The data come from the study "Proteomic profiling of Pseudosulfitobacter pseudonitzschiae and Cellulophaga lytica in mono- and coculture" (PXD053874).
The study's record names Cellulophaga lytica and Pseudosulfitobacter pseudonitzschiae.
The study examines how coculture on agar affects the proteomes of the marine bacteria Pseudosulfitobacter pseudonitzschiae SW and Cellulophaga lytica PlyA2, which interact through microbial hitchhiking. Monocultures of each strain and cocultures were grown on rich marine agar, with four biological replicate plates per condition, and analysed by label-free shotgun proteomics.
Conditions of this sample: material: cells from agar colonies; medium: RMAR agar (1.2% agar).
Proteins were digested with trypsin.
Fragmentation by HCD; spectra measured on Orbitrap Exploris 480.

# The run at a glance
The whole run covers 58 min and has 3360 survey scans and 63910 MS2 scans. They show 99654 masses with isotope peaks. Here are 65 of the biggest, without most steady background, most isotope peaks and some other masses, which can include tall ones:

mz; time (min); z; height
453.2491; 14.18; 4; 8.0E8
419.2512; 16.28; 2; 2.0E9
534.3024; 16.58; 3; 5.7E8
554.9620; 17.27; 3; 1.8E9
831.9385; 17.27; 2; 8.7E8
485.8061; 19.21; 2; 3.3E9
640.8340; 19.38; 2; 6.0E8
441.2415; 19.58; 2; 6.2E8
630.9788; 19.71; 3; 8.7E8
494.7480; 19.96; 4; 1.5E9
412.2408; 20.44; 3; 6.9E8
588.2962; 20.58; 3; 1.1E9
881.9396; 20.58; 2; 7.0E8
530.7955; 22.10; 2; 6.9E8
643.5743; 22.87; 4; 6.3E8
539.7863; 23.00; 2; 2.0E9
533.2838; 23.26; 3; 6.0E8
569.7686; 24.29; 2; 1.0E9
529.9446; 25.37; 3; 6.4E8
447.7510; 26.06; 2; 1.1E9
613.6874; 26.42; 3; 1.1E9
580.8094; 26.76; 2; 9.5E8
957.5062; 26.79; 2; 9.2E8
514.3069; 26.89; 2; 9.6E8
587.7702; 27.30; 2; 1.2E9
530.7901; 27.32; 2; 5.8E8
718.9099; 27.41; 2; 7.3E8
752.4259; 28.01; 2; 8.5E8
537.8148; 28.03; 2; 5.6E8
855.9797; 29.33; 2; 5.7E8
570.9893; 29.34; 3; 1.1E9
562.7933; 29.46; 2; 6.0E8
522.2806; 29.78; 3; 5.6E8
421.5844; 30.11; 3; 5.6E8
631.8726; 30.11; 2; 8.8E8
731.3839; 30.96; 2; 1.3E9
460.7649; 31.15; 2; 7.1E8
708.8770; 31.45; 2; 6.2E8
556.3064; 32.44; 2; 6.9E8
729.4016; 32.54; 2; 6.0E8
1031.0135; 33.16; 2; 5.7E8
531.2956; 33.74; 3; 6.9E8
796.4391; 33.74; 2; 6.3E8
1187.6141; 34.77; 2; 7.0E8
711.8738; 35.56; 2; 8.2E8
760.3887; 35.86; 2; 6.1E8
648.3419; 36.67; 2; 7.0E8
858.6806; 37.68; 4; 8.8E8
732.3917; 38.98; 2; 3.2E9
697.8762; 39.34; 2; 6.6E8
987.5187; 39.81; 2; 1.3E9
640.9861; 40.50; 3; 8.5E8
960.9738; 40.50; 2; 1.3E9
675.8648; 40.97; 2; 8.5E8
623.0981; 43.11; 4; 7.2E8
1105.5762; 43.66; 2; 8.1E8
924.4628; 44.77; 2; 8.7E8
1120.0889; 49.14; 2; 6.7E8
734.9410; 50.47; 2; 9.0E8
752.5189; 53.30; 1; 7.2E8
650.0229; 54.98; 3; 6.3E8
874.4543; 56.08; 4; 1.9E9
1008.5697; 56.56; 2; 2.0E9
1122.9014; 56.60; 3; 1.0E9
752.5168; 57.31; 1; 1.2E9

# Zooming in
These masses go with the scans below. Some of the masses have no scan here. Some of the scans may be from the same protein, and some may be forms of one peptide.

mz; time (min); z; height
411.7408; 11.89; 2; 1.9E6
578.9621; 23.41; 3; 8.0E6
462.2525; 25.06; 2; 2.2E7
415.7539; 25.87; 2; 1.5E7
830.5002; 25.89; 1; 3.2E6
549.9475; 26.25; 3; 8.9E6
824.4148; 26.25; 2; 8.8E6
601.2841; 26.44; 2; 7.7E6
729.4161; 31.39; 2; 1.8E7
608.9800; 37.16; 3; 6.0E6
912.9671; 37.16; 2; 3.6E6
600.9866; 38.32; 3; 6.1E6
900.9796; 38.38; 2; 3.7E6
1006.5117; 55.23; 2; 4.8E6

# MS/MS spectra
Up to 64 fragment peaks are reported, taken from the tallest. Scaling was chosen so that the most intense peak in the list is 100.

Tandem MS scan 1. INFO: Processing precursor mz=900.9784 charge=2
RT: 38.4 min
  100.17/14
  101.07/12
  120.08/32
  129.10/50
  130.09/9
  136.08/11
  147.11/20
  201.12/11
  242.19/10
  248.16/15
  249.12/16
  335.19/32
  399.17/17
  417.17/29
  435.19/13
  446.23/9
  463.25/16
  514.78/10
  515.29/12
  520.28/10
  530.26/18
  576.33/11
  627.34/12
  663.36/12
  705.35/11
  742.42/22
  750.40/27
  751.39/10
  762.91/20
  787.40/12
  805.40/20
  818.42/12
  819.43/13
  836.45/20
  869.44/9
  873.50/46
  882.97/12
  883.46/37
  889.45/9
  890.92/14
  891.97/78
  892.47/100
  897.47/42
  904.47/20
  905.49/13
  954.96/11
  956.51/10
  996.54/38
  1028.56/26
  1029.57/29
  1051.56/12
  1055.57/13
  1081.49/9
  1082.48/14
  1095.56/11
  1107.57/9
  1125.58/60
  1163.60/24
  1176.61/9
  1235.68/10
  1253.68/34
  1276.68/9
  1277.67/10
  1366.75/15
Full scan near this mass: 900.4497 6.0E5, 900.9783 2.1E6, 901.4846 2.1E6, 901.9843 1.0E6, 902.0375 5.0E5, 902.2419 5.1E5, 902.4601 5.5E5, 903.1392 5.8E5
What it could be: {"EFGTLKEVFSSLQSTK": "near certain, 99%"}
Annotated peaks:
- imm Q, 101.07
- imm F, 120.08
- y1-H2O, 129.10
- y1-NH3, 130.09
- y1, 147.11
- SL internal, 201.12
- LK internal, 242.19
- y2, 248.16
- a2, 249.12
- y3, 335.19
- b4-H2O, 417.17
- b4, 435.19
- y4-NH3, 446.23
- y4, 463.25
- b5-H2O, 530.26
- y5, 576.33
- y11^2, 627.34
- y6, 663.36
- y7, 750.40
- y14^2, 762.91
- b7-H2O, 787.40
- b7, 805.40
- y15^2, 836.45
- precursor-H2O^2, 891.97
- precursor-NH3^2, 892.47
- y8, 897.47
- b8, 904.47
- y9, 996.54
- b9, 1051.56
- y10-H2O, 1107.57
- y10, 1125.58
- y11-H2O, 1235.68
- y11, 1253.68
- y12, 1366.75

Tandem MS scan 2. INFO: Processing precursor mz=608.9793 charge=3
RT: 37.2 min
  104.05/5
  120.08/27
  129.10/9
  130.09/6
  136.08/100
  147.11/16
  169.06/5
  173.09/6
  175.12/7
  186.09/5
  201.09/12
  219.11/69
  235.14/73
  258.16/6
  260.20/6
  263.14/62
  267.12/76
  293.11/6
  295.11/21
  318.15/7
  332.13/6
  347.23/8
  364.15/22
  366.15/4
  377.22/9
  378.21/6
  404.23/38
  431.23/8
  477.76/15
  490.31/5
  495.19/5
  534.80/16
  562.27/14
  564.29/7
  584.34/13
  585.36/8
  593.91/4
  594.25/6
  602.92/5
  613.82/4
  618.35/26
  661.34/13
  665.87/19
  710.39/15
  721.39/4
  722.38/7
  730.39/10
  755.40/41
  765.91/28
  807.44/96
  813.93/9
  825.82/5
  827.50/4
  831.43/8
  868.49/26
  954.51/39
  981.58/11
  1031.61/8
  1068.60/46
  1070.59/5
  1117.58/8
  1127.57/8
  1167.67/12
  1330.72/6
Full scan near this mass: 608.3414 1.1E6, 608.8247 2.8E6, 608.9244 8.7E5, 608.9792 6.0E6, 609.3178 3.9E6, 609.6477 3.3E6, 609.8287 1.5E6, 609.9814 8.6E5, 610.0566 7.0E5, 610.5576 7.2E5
What it could be: {"YMAEYVSLIHGVDSLK": "near certain, 99%"}
Annotated peaks:
- imm M, 104.05
- y1-H2O, 129.10
- y1-NH3, 130.09
- imm Y, 136.08
- y1, 147.11
- AE-CO internal, 173.09
- AE internal, 201.09
- y2, 260.20
- a2, 267.12
- EY internal, 293.11
- b2, 295.11
- MAE internal, 332.13
- y3, 347.23
- AEY internal, 364.15
- b3, 366.15
- y7^2, 378.21
- b4, 495.19
- y10^2, 534.80
- y11^2, 584.34
- y6, 618.35
- y12^2, 665.87
- y13-H2O^2, 721.39
- y13^2, 730.39
- y7, 755.40
- y14^2, 765.91
- y15^2, 831.43
- y8, 868.49
- y9, 981.58
- y10, 1068.60
- y11, 1167.67
- y12, 1330.72
Likely co-fragmented peptide: VYFPGYIMVK (2+), giving b2 263.14, y3 377.22, y4 490.31, y6 710.39, y7 807.44, y8 954.51, y9 1117.58

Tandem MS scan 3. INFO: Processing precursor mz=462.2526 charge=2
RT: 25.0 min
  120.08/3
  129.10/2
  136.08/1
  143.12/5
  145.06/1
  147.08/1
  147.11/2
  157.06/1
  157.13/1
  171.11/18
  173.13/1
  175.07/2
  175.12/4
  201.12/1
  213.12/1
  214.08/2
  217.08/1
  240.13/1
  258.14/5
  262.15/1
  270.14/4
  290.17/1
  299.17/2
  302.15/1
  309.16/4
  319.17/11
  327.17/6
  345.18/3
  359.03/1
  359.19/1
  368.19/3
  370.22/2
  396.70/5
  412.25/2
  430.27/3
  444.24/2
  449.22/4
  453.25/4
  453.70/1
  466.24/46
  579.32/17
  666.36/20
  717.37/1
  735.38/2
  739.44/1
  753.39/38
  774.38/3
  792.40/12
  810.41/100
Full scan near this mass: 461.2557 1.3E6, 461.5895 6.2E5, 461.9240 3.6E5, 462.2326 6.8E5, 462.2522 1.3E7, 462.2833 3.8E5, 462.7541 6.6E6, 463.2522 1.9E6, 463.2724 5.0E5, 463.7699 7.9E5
What it could be: {"IGSSIFGSR": "near certain, 99%"}
Annotated peaks:
- imm F, 120.08
- a2, 143.12
- GS internal, 145.06
- SS-CO internal, 147.08
- SS-H2O internal, 157.06
- b2, 171.11
- SI-CO internal, 173.13
- SS internal, 175.07
- y1, 175.12
- SI internal, 201.12
- b3-H2O, 240.13
- b3, 258.14
- y2, 262.15
- y5^2, 290.17
- y3-NH3, 302.15
- y3, 319.17
- b4-H2O, 327.17
- b4, 345.18
- y7-H2O^2, 368.19
- y8-H2O^2, 396.70
- y4-NH3, 449.22
- precursor-H2O^2, 453.25
- y4, 466.24
- y5, 579.32
- y6, 666.36
- y7-H2O, 735.38
- y7, 753.39
- y8-H2O, 792.40
- y8, 810.41

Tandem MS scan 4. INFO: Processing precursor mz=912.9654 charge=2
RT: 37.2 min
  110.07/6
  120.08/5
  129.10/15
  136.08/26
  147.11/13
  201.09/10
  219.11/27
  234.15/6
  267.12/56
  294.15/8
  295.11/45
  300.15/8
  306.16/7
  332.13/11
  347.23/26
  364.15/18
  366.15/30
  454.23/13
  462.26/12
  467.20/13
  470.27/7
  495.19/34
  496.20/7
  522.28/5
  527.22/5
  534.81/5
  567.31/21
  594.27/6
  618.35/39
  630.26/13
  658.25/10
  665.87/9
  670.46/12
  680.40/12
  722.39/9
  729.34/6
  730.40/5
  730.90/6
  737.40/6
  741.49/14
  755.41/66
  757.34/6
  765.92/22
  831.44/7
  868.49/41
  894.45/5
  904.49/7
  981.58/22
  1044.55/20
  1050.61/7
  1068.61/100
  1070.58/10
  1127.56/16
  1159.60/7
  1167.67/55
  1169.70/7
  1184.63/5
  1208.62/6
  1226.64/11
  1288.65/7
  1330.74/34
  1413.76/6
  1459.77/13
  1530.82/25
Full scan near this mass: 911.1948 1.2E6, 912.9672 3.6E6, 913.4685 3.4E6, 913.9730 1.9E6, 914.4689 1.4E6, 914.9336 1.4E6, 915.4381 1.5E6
The same neutral mass as scan 2, at another charge and at about the same time. Recurring here: that scan's y8, y9, y10, y10^2, y11, y12, y12^2 and y14^2.
What it could be: {"YMAEYVSLIHGVDSLK": "near certain, 99%"}
Annotated peaks:
- imm H, 110.07
- y1-H2O, 129.10
- imm Y, 136.08
- y1, 147.11
- AE internal, 201.09
- a2, 267.12
- b2, 295.11
- MAE internal, 332.13
- y3, 347.23
- AEY internal, 364.15
- b3, 366.15
- y4, 462.26
- a4, 467.20
- b4, 495.19
- y10^2, 534.81
- y6, 618.35
- y12^2, 665.87
- y7-H2O, 737.40
- y7, 755.41
- y14^2, 765.92
- y8, 868.49
- y9, 981.58
- y10, 1068.61
- y11, 1167.67
- y12, 1330.74
- y13, 1459.77
- y14, 1530.82

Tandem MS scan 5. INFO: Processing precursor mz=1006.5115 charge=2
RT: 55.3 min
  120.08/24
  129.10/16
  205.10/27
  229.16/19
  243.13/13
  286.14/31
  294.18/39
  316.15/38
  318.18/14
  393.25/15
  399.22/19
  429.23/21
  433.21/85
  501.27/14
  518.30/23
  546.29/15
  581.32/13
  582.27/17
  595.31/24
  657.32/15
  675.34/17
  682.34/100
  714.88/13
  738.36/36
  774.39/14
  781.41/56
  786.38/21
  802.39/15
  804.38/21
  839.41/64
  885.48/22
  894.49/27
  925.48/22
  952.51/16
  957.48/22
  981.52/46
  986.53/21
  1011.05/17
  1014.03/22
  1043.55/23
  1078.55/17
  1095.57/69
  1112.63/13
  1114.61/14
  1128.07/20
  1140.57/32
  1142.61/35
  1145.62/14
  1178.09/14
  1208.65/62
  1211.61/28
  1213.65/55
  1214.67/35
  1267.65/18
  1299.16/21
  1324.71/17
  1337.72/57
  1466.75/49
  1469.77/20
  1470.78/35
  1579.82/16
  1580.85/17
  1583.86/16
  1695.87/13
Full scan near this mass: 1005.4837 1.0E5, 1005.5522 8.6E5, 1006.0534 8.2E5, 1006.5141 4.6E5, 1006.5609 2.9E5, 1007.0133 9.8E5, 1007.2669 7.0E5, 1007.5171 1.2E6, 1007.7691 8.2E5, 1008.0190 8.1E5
What it could be: {"FGLDLEELNSLVSSDVFK": "very likely, 90%"}
Annotated peaks:
- imm F, 120.08
- y1-H2O, 129.10
- b2, 205.10
- LE internal, 243.13
- GLD internal, 286.14
- y2, 294.18
- b3, 318.18
- y3, 393.25
- GLDL internal, 399.22
- b4, 433.21
- a5, 518.30
- b5, 546.29
- y5, 595.31
- b6-H2O, 657.32
- b6, 675.34
- y6, 682.34
- y7, 781.41
- b7-H2O, 786.38
- b7, 804.38
- y15-NH3^2, 839.41
- y8, 894.49
- y9, 981.52
- y10-NH3, 1078.55
- y10, 1095.57
- y11, 1208.65
- y12, 1337.72
- y13, 1466.75
- y14, 1579.82
Likely co-fragmented peptide: GTVATGRIETGVANTGDAVDIIGM(ox)GAEKLASTITGVEMFR (4+), giving y4 582.27, y6 738.36, b9 885.48, b10 986.53, b11 1043.55, y10 1140.57, b12 1142.61, y11 1211.61

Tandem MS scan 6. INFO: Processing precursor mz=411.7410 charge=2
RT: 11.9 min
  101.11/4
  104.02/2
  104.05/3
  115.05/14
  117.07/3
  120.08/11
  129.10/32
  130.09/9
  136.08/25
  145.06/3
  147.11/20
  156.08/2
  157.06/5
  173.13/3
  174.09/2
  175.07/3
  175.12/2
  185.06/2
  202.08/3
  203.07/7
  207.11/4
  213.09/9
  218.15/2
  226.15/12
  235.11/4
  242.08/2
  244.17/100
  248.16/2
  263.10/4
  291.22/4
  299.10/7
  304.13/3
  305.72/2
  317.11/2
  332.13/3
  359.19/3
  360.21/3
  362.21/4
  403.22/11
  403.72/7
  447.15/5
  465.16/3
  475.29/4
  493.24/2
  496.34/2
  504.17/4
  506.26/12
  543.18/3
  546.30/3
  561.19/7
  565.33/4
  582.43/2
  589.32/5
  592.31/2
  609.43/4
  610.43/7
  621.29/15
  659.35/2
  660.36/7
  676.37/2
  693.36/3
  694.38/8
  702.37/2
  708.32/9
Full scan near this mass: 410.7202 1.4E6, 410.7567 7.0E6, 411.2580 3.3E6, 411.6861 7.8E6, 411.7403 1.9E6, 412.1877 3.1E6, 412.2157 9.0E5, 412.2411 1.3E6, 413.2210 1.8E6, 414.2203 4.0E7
What it could be: {"KEFGTLK": "toss-up, 40%"}
Annotated peaks:
- a1, 101.11
- imm F, 120.08
- y1-H2O, 129.10
- y1-NH3, 130.09
- y1, 147.11
- y5, 565.33
- b6-NH3, 659.35
- b6, 676.37
- y6, 694.38
Likely co-fragmented peptide: GGSDFDPK (2+), giving b2 115.05, b3 202.08, y2 244.17, b4 317.11, y3 359.19, y4 506.26, y5 621.29, y6 708.32

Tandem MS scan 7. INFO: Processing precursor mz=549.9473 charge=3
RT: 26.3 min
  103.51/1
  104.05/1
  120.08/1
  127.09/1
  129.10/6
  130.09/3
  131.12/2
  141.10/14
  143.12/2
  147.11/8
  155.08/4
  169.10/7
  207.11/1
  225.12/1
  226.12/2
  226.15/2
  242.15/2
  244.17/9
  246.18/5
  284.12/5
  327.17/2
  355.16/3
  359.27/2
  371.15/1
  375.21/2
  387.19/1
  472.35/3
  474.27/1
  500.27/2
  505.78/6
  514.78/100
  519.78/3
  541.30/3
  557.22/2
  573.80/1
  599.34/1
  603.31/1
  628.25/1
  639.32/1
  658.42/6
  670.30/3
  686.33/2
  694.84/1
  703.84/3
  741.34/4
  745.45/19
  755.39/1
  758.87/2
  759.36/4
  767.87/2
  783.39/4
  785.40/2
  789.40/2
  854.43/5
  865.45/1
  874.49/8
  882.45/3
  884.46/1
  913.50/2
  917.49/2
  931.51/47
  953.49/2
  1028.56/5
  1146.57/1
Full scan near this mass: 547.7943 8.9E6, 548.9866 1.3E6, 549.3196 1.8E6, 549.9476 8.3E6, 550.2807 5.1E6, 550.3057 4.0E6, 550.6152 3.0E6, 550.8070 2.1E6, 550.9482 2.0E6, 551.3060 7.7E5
What it could be: {"IQEMTQKWEVMPK": "very likely, 90%"}
Annotated peaks:
- imm M, 104.05
- y1-H2O, 129.10
- y1-NH3, 130.09
- y1, 147.11
- b2-NH3, 225.12
- y2-H2O, 226.15
- b2, 242.15
- y2, 244.17
- y3, 375.21
- y4, 474.27
- y9^2, 573.80
- y5, 603.31
- y10^2, 639.32
- y11-H2O^2, 694.84
- y11^2, 703.84
- y12-H2O^2, 758.87
- y12-NH3^2, 759.36
- y12^2, 767.87
- y6, 789.40
- y7, 917.49

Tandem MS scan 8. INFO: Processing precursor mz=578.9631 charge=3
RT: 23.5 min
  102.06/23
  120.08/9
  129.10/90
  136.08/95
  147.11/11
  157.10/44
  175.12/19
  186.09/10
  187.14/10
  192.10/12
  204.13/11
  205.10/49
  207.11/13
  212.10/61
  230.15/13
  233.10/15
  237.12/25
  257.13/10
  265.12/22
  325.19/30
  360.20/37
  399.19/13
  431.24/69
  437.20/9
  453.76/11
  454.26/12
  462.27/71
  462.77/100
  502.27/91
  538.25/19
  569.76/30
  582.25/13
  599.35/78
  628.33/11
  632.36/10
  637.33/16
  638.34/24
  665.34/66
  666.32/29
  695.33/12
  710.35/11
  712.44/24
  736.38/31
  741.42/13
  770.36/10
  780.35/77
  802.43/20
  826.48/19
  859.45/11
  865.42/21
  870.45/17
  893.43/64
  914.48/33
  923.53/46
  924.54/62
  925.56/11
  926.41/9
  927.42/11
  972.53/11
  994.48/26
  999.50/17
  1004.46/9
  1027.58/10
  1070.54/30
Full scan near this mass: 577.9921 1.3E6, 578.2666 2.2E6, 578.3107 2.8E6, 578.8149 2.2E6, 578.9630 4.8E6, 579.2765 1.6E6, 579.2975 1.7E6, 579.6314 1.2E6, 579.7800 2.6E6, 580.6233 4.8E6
What it could be: {"TKPVSDLEEAYAAGQR": "near certain, 99%"}
Annotated peaks:
- imm E, 102.06
- imm Y, 136.08
- y1, 175.12
- b2, 230.15
- AGQ internal, 257.13
- y3, 360.20
- PVSD internal, 399.19
- y4, 431.24
- y5, 502.27
- b6, 628.33
- y6, 665.34
- y7, 736.38
- b7, 741.42
- y8, 865.42
- b8, 870.45
- b9, 999.50
- b10, 1070.54

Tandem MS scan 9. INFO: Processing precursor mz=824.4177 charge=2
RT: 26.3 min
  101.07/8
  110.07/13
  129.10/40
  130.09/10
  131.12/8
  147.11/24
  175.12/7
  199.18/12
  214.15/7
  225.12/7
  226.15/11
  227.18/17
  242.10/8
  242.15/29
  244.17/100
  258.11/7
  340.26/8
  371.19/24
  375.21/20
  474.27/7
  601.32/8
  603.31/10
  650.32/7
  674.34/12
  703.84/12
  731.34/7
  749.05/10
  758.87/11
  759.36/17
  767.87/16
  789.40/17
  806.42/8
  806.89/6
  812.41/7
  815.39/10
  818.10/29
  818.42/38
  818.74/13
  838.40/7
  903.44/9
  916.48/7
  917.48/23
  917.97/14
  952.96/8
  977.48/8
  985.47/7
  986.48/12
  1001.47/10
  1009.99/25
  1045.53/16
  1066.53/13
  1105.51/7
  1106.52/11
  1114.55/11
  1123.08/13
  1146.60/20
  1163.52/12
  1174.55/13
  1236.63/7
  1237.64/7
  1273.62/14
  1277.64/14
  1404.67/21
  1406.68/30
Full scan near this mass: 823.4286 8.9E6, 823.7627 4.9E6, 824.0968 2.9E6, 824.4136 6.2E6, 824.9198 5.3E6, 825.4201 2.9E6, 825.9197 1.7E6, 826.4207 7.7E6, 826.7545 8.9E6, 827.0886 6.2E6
Same neutral mass as scan 7, in a different charge state and at about the same time. Shared peaks include scan 7's y2, y3, y4, y5, y6, y7, y11^2 and y12^2.
What it could be: {"IQEMTQKWEVMPK": "near certain, 99%"}
Annotated peaks:
- imm Q, 101.07
- y1-H2O, 129.10
- y1-NH3, 130.09
- y1, 147.11
- a2, 214.15
- b2-NH3, 225.12
- y2-H2O, 226.15
- b2, 242.15
- y2, 244.17
- QE internal, 258.11
- b3, 371.19
- y3, 375.21
- y4, 474.27
- y5, 603.31
- y11^2, 703.84
- b6, 731.34
- y12-H2O^2, 758.87
- y12-NH3^2, 759.36
- y12^2, 767.87
- y6, 789.40
- y7, 917.48
- b8, 1045.53
- y9, 1146.60
- b9, 1174.55
- b10, 1273.62
- y10, 1277.64
- b11, 1404.67
- y11, 1406.68

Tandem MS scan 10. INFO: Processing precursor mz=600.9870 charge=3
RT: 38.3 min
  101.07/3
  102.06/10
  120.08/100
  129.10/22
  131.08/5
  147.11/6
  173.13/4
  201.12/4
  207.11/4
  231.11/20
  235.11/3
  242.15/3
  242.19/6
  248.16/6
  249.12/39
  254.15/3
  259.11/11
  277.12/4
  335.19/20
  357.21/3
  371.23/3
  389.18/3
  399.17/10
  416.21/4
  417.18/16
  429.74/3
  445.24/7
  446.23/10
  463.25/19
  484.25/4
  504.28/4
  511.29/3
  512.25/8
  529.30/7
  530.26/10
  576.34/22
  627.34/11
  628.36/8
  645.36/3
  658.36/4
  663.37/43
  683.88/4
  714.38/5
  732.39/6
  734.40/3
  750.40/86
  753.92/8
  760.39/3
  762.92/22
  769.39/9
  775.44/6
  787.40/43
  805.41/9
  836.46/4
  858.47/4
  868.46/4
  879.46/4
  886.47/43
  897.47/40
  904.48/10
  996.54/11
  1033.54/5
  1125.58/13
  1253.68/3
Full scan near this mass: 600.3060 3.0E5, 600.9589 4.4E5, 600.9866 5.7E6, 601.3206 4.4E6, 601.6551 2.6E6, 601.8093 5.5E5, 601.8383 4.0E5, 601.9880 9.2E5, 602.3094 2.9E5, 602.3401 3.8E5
Same neutral mass as scan 1, at another charge and at about the same time. Shared peaks include that scan's y7, y8, y9, y10, y11, y11^2, y14^2 and y15^2.
What it could be: {"EFGTLKEVFSSLQSTK": "near certain, 99%"}
Annotated peaks:
- imm Q, 101.07
- a1, 102.06
- imm F, 120.08
- y1-H2O, 129.10
- y1, 147.11
- SL-CO internal, 173.13
- SL internal, 201.12
- FS-CO internal, 207.11
- FS internal, 235.11
- LQ internal, 242.15
- LK internal, 242.19
- y2, 248.16
- a2, 249.12
- b2-H2O, 259.11
- b2, 277.12
- y3, 335.19
- KEV internal, 357.21
- LKE internal, 371.23
- SSLQ internal, 416.21
- b4-H2O, 417.18
- y4-H2O, 445.24
- y4-NH3, 446.23
- y4, 463.25
- KEVF internal, 504.28
- b5-H2O, 530.26
- y5, 576.34
- y11^2, 627.34
- y6-H2O, 645.36
- b6-H2O, 658.36
- y6, 663.37
- y12^2, 683.88
- y7-H2O, 732.39
- y13^2, 734.40
- y7, 750.40
- y14-H2O^2, 753.92
- y14^2, 762.92
- b7-H2O, 787.40
- b7, 805.41
- y15^2, 836.46
- y8-H2O, 879.46
- b8-H2O, 886.47
- y8, 897.47
- b8, 904.48
- y9, 996.54
- b9-H2O, 1033.54
- y10, 1125.58
- y11, 1253.68

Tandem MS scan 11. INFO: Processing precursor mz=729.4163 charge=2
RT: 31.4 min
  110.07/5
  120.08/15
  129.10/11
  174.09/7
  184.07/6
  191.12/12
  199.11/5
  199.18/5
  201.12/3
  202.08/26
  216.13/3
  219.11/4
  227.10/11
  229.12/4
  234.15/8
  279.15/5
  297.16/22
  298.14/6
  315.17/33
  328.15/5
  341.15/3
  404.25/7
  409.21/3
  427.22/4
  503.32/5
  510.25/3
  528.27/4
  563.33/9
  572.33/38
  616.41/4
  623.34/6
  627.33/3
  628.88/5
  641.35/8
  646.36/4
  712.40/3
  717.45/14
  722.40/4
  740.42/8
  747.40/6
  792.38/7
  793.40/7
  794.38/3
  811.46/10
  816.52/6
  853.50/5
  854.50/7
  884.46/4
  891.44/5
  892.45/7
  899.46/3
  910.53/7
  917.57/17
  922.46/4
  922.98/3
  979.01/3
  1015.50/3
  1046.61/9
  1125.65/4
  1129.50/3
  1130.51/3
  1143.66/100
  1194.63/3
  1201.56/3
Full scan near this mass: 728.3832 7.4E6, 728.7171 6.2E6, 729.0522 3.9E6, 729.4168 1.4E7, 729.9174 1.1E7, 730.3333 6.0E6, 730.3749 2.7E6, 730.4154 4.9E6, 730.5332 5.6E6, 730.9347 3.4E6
What it could be: {"NSLPETVTLVAVSK": "near certain, 99%"}
Annotated peaks:
- y1-H2O, 129.10
- a2, 174.09
- b2-H2O, 184.07
- PE-CO internal, 199.11
- SL internal, 201.12
- b2, 202.08
- y2-H2O, 216.13
- PE internal, 227.10
- y2, 234.15
- b3-H2O, 297.16
- b3-NH3, 298.14
- b3, 315.17
- PET internal, 328.15
- y4, 404.25
- SLPE internal, 427.22
- y5, 503.32
- PETVT internal, 528.27
- y11-H2O^2, 563.33
- y11^2, 572.33
- y6, 616.41
- y12^2, 628.88
- PETVTL internal, 641.35
- y7, 717.45
- y8, 816.52
- y9, 917.57
- y10, 1046.61
- y11-H2O, 1125.65
- y11, 1143.66
Likely co-fragmented peptide: AFGTEIANHQAIAFKLADMHTSIEAAR (4+), giving b2 219.11, y6 646.36, y7 747.40, y8 884.46, y9 1015.50, y11 1201.56

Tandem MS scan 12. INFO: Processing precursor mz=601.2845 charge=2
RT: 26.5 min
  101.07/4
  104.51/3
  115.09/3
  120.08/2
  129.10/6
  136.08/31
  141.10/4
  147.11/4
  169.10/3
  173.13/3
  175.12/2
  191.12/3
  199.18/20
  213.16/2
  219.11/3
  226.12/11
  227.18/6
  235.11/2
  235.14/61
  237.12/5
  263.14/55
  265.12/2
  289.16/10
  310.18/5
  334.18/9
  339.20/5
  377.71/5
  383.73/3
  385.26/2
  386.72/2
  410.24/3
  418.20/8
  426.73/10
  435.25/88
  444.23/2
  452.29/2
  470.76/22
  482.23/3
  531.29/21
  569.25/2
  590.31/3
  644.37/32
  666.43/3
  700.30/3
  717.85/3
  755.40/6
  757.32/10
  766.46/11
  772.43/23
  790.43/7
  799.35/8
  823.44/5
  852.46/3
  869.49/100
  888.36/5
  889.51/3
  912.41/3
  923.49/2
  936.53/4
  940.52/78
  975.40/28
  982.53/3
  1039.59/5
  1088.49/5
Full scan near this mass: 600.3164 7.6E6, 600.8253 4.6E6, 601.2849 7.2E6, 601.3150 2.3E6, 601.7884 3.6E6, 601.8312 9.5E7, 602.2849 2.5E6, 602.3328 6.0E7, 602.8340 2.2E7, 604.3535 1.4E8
What it could be: {"ILSMGMSGDYK": "near certain, 99%"}
Annotated peaks:
- y1-H2O, 129.10
- imm Y, 136.08
- y1, 147.11
- a2, 199.18
- b2, 227.18
- y2, 310.18
- y4, 482.23
- y5, 569.25
- y6, 700.30
- y7, 757.32
- y8, 888.36
- y9, 975.40
- y10, 1088.49
Likely co-fragmented peptide: YVAPQLLENR (2+), giving y1 175.12, b2 263.14, y2 289.16, b3 334.18, y3 418.20, y4 531.29, y5 644.37, y6 772.43, y7 869.49, y8 940.52, y9 1039.59

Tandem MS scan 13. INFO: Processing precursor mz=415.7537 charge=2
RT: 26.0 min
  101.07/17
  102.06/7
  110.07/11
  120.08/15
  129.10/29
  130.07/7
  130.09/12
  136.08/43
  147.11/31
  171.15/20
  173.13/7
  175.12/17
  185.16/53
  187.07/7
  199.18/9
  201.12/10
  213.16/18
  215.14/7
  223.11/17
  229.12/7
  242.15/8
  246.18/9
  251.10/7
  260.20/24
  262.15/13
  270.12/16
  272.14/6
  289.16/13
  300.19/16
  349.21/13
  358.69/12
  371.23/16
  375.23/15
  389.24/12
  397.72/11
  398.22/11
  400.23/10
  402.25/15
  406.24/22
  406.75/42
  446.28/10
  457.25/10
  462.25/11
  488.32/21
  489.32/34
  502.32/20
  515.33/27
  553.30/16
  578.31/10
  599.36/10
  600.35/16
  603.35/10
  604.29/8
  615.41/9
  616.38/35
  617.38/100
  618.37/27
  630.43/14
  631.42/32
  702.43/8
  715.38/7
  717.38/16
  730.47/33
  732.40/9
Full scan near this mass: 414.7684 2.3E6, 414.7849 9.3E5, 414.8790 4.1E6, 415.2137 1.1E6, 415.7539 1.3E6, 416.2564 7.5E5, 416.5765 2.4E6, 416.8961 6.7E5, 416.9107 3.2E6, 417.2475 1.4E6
What it could be: {"QSLLEIK": "near certain, 99%"}
Annotated peaks:
- a1, 101.07
- imm E, 102.06
- y1-H2O, 129.10
- y1-NH3, 130.09
- y1, 147.11
- y2, 260.20
- y3-H2O, 371.23
- y3, 389.24
- precursor-H2O^2, 406.75
- y4, 502.32
- b5-H2O, 553.30
- y5, 615.41

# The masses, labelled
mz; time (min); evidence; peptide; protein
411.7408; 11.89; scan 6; KEFGTLK (only a guess); Pyridoxal phosphate homeostasis protein (F0RF79), if the peptide is right
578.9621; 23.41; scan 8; TKPVSDLEEAYAAGQR; Pyridoxal phosphate homeostasis protein (F0RF79)
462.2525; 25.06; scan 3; IGSSIFGSR; Pyridoxal phosphate homeostasis protein (F0RF79)
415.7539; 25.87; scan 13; QSLLEIK; Pyridoxal phosphate homeostasis protein (F0RF79)
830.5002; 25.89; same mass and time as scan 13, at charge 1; QSLLEIK; Pyridoxal phosphate homeostasis protein (F0RF79)
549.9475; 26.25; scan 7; IQEMTQKWEVMPK; Pyridoxal phosphate homeostasis protein (F0RF79)
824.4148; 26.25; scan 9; IQEMTQKWEVMPK; Pyridoxal phosphate homeostasis protein (F0RF79)
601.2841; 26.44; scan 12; ILSMGMSGDYK; Pyridoxal phosphate homeostasis protein (F0RF79)
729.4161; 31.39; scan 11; NSLPETVTLVAVSK; Pyridoxal phosphate homeostasis protein (F0RF79)
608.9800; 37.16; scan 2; YMAEYVSLIHGVDSLK; Pyridoxal phosphate homeostasis protein (F0RF79)
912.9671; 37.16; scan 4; YMAEYVSLIHGVDSLK; Pyridoxal phosphate homeostasis protein (F0RF79)
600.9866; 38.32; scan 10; EFGTLKEVFSSLQSTK; Pyridoxal phosphate homeostasis protein (F0RF79)
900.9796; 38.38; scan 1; EFGTLKEVFSSLQSTK; Pyridoxal phosphate homeostasis protein (F0RF79)
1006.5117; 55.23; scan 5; FGLDLEELNSLVSSDVFK; Pyridoxal phosphate homeostasis protein (F0RF79)

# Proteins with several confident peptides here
- Scans 1, 2, 3, 4, 5, 7, 8, 9, 10, 11, 12 and 13: 9 peptides of Pyridoxal phosphate homeostasis protein (Celly_3279, F0RF79). These scans cover residues 5-41, 48-60, 77-92, 123-140, 166-181, 189-199 and 211-219 of its 222 residues. Scan 6 may belong here too.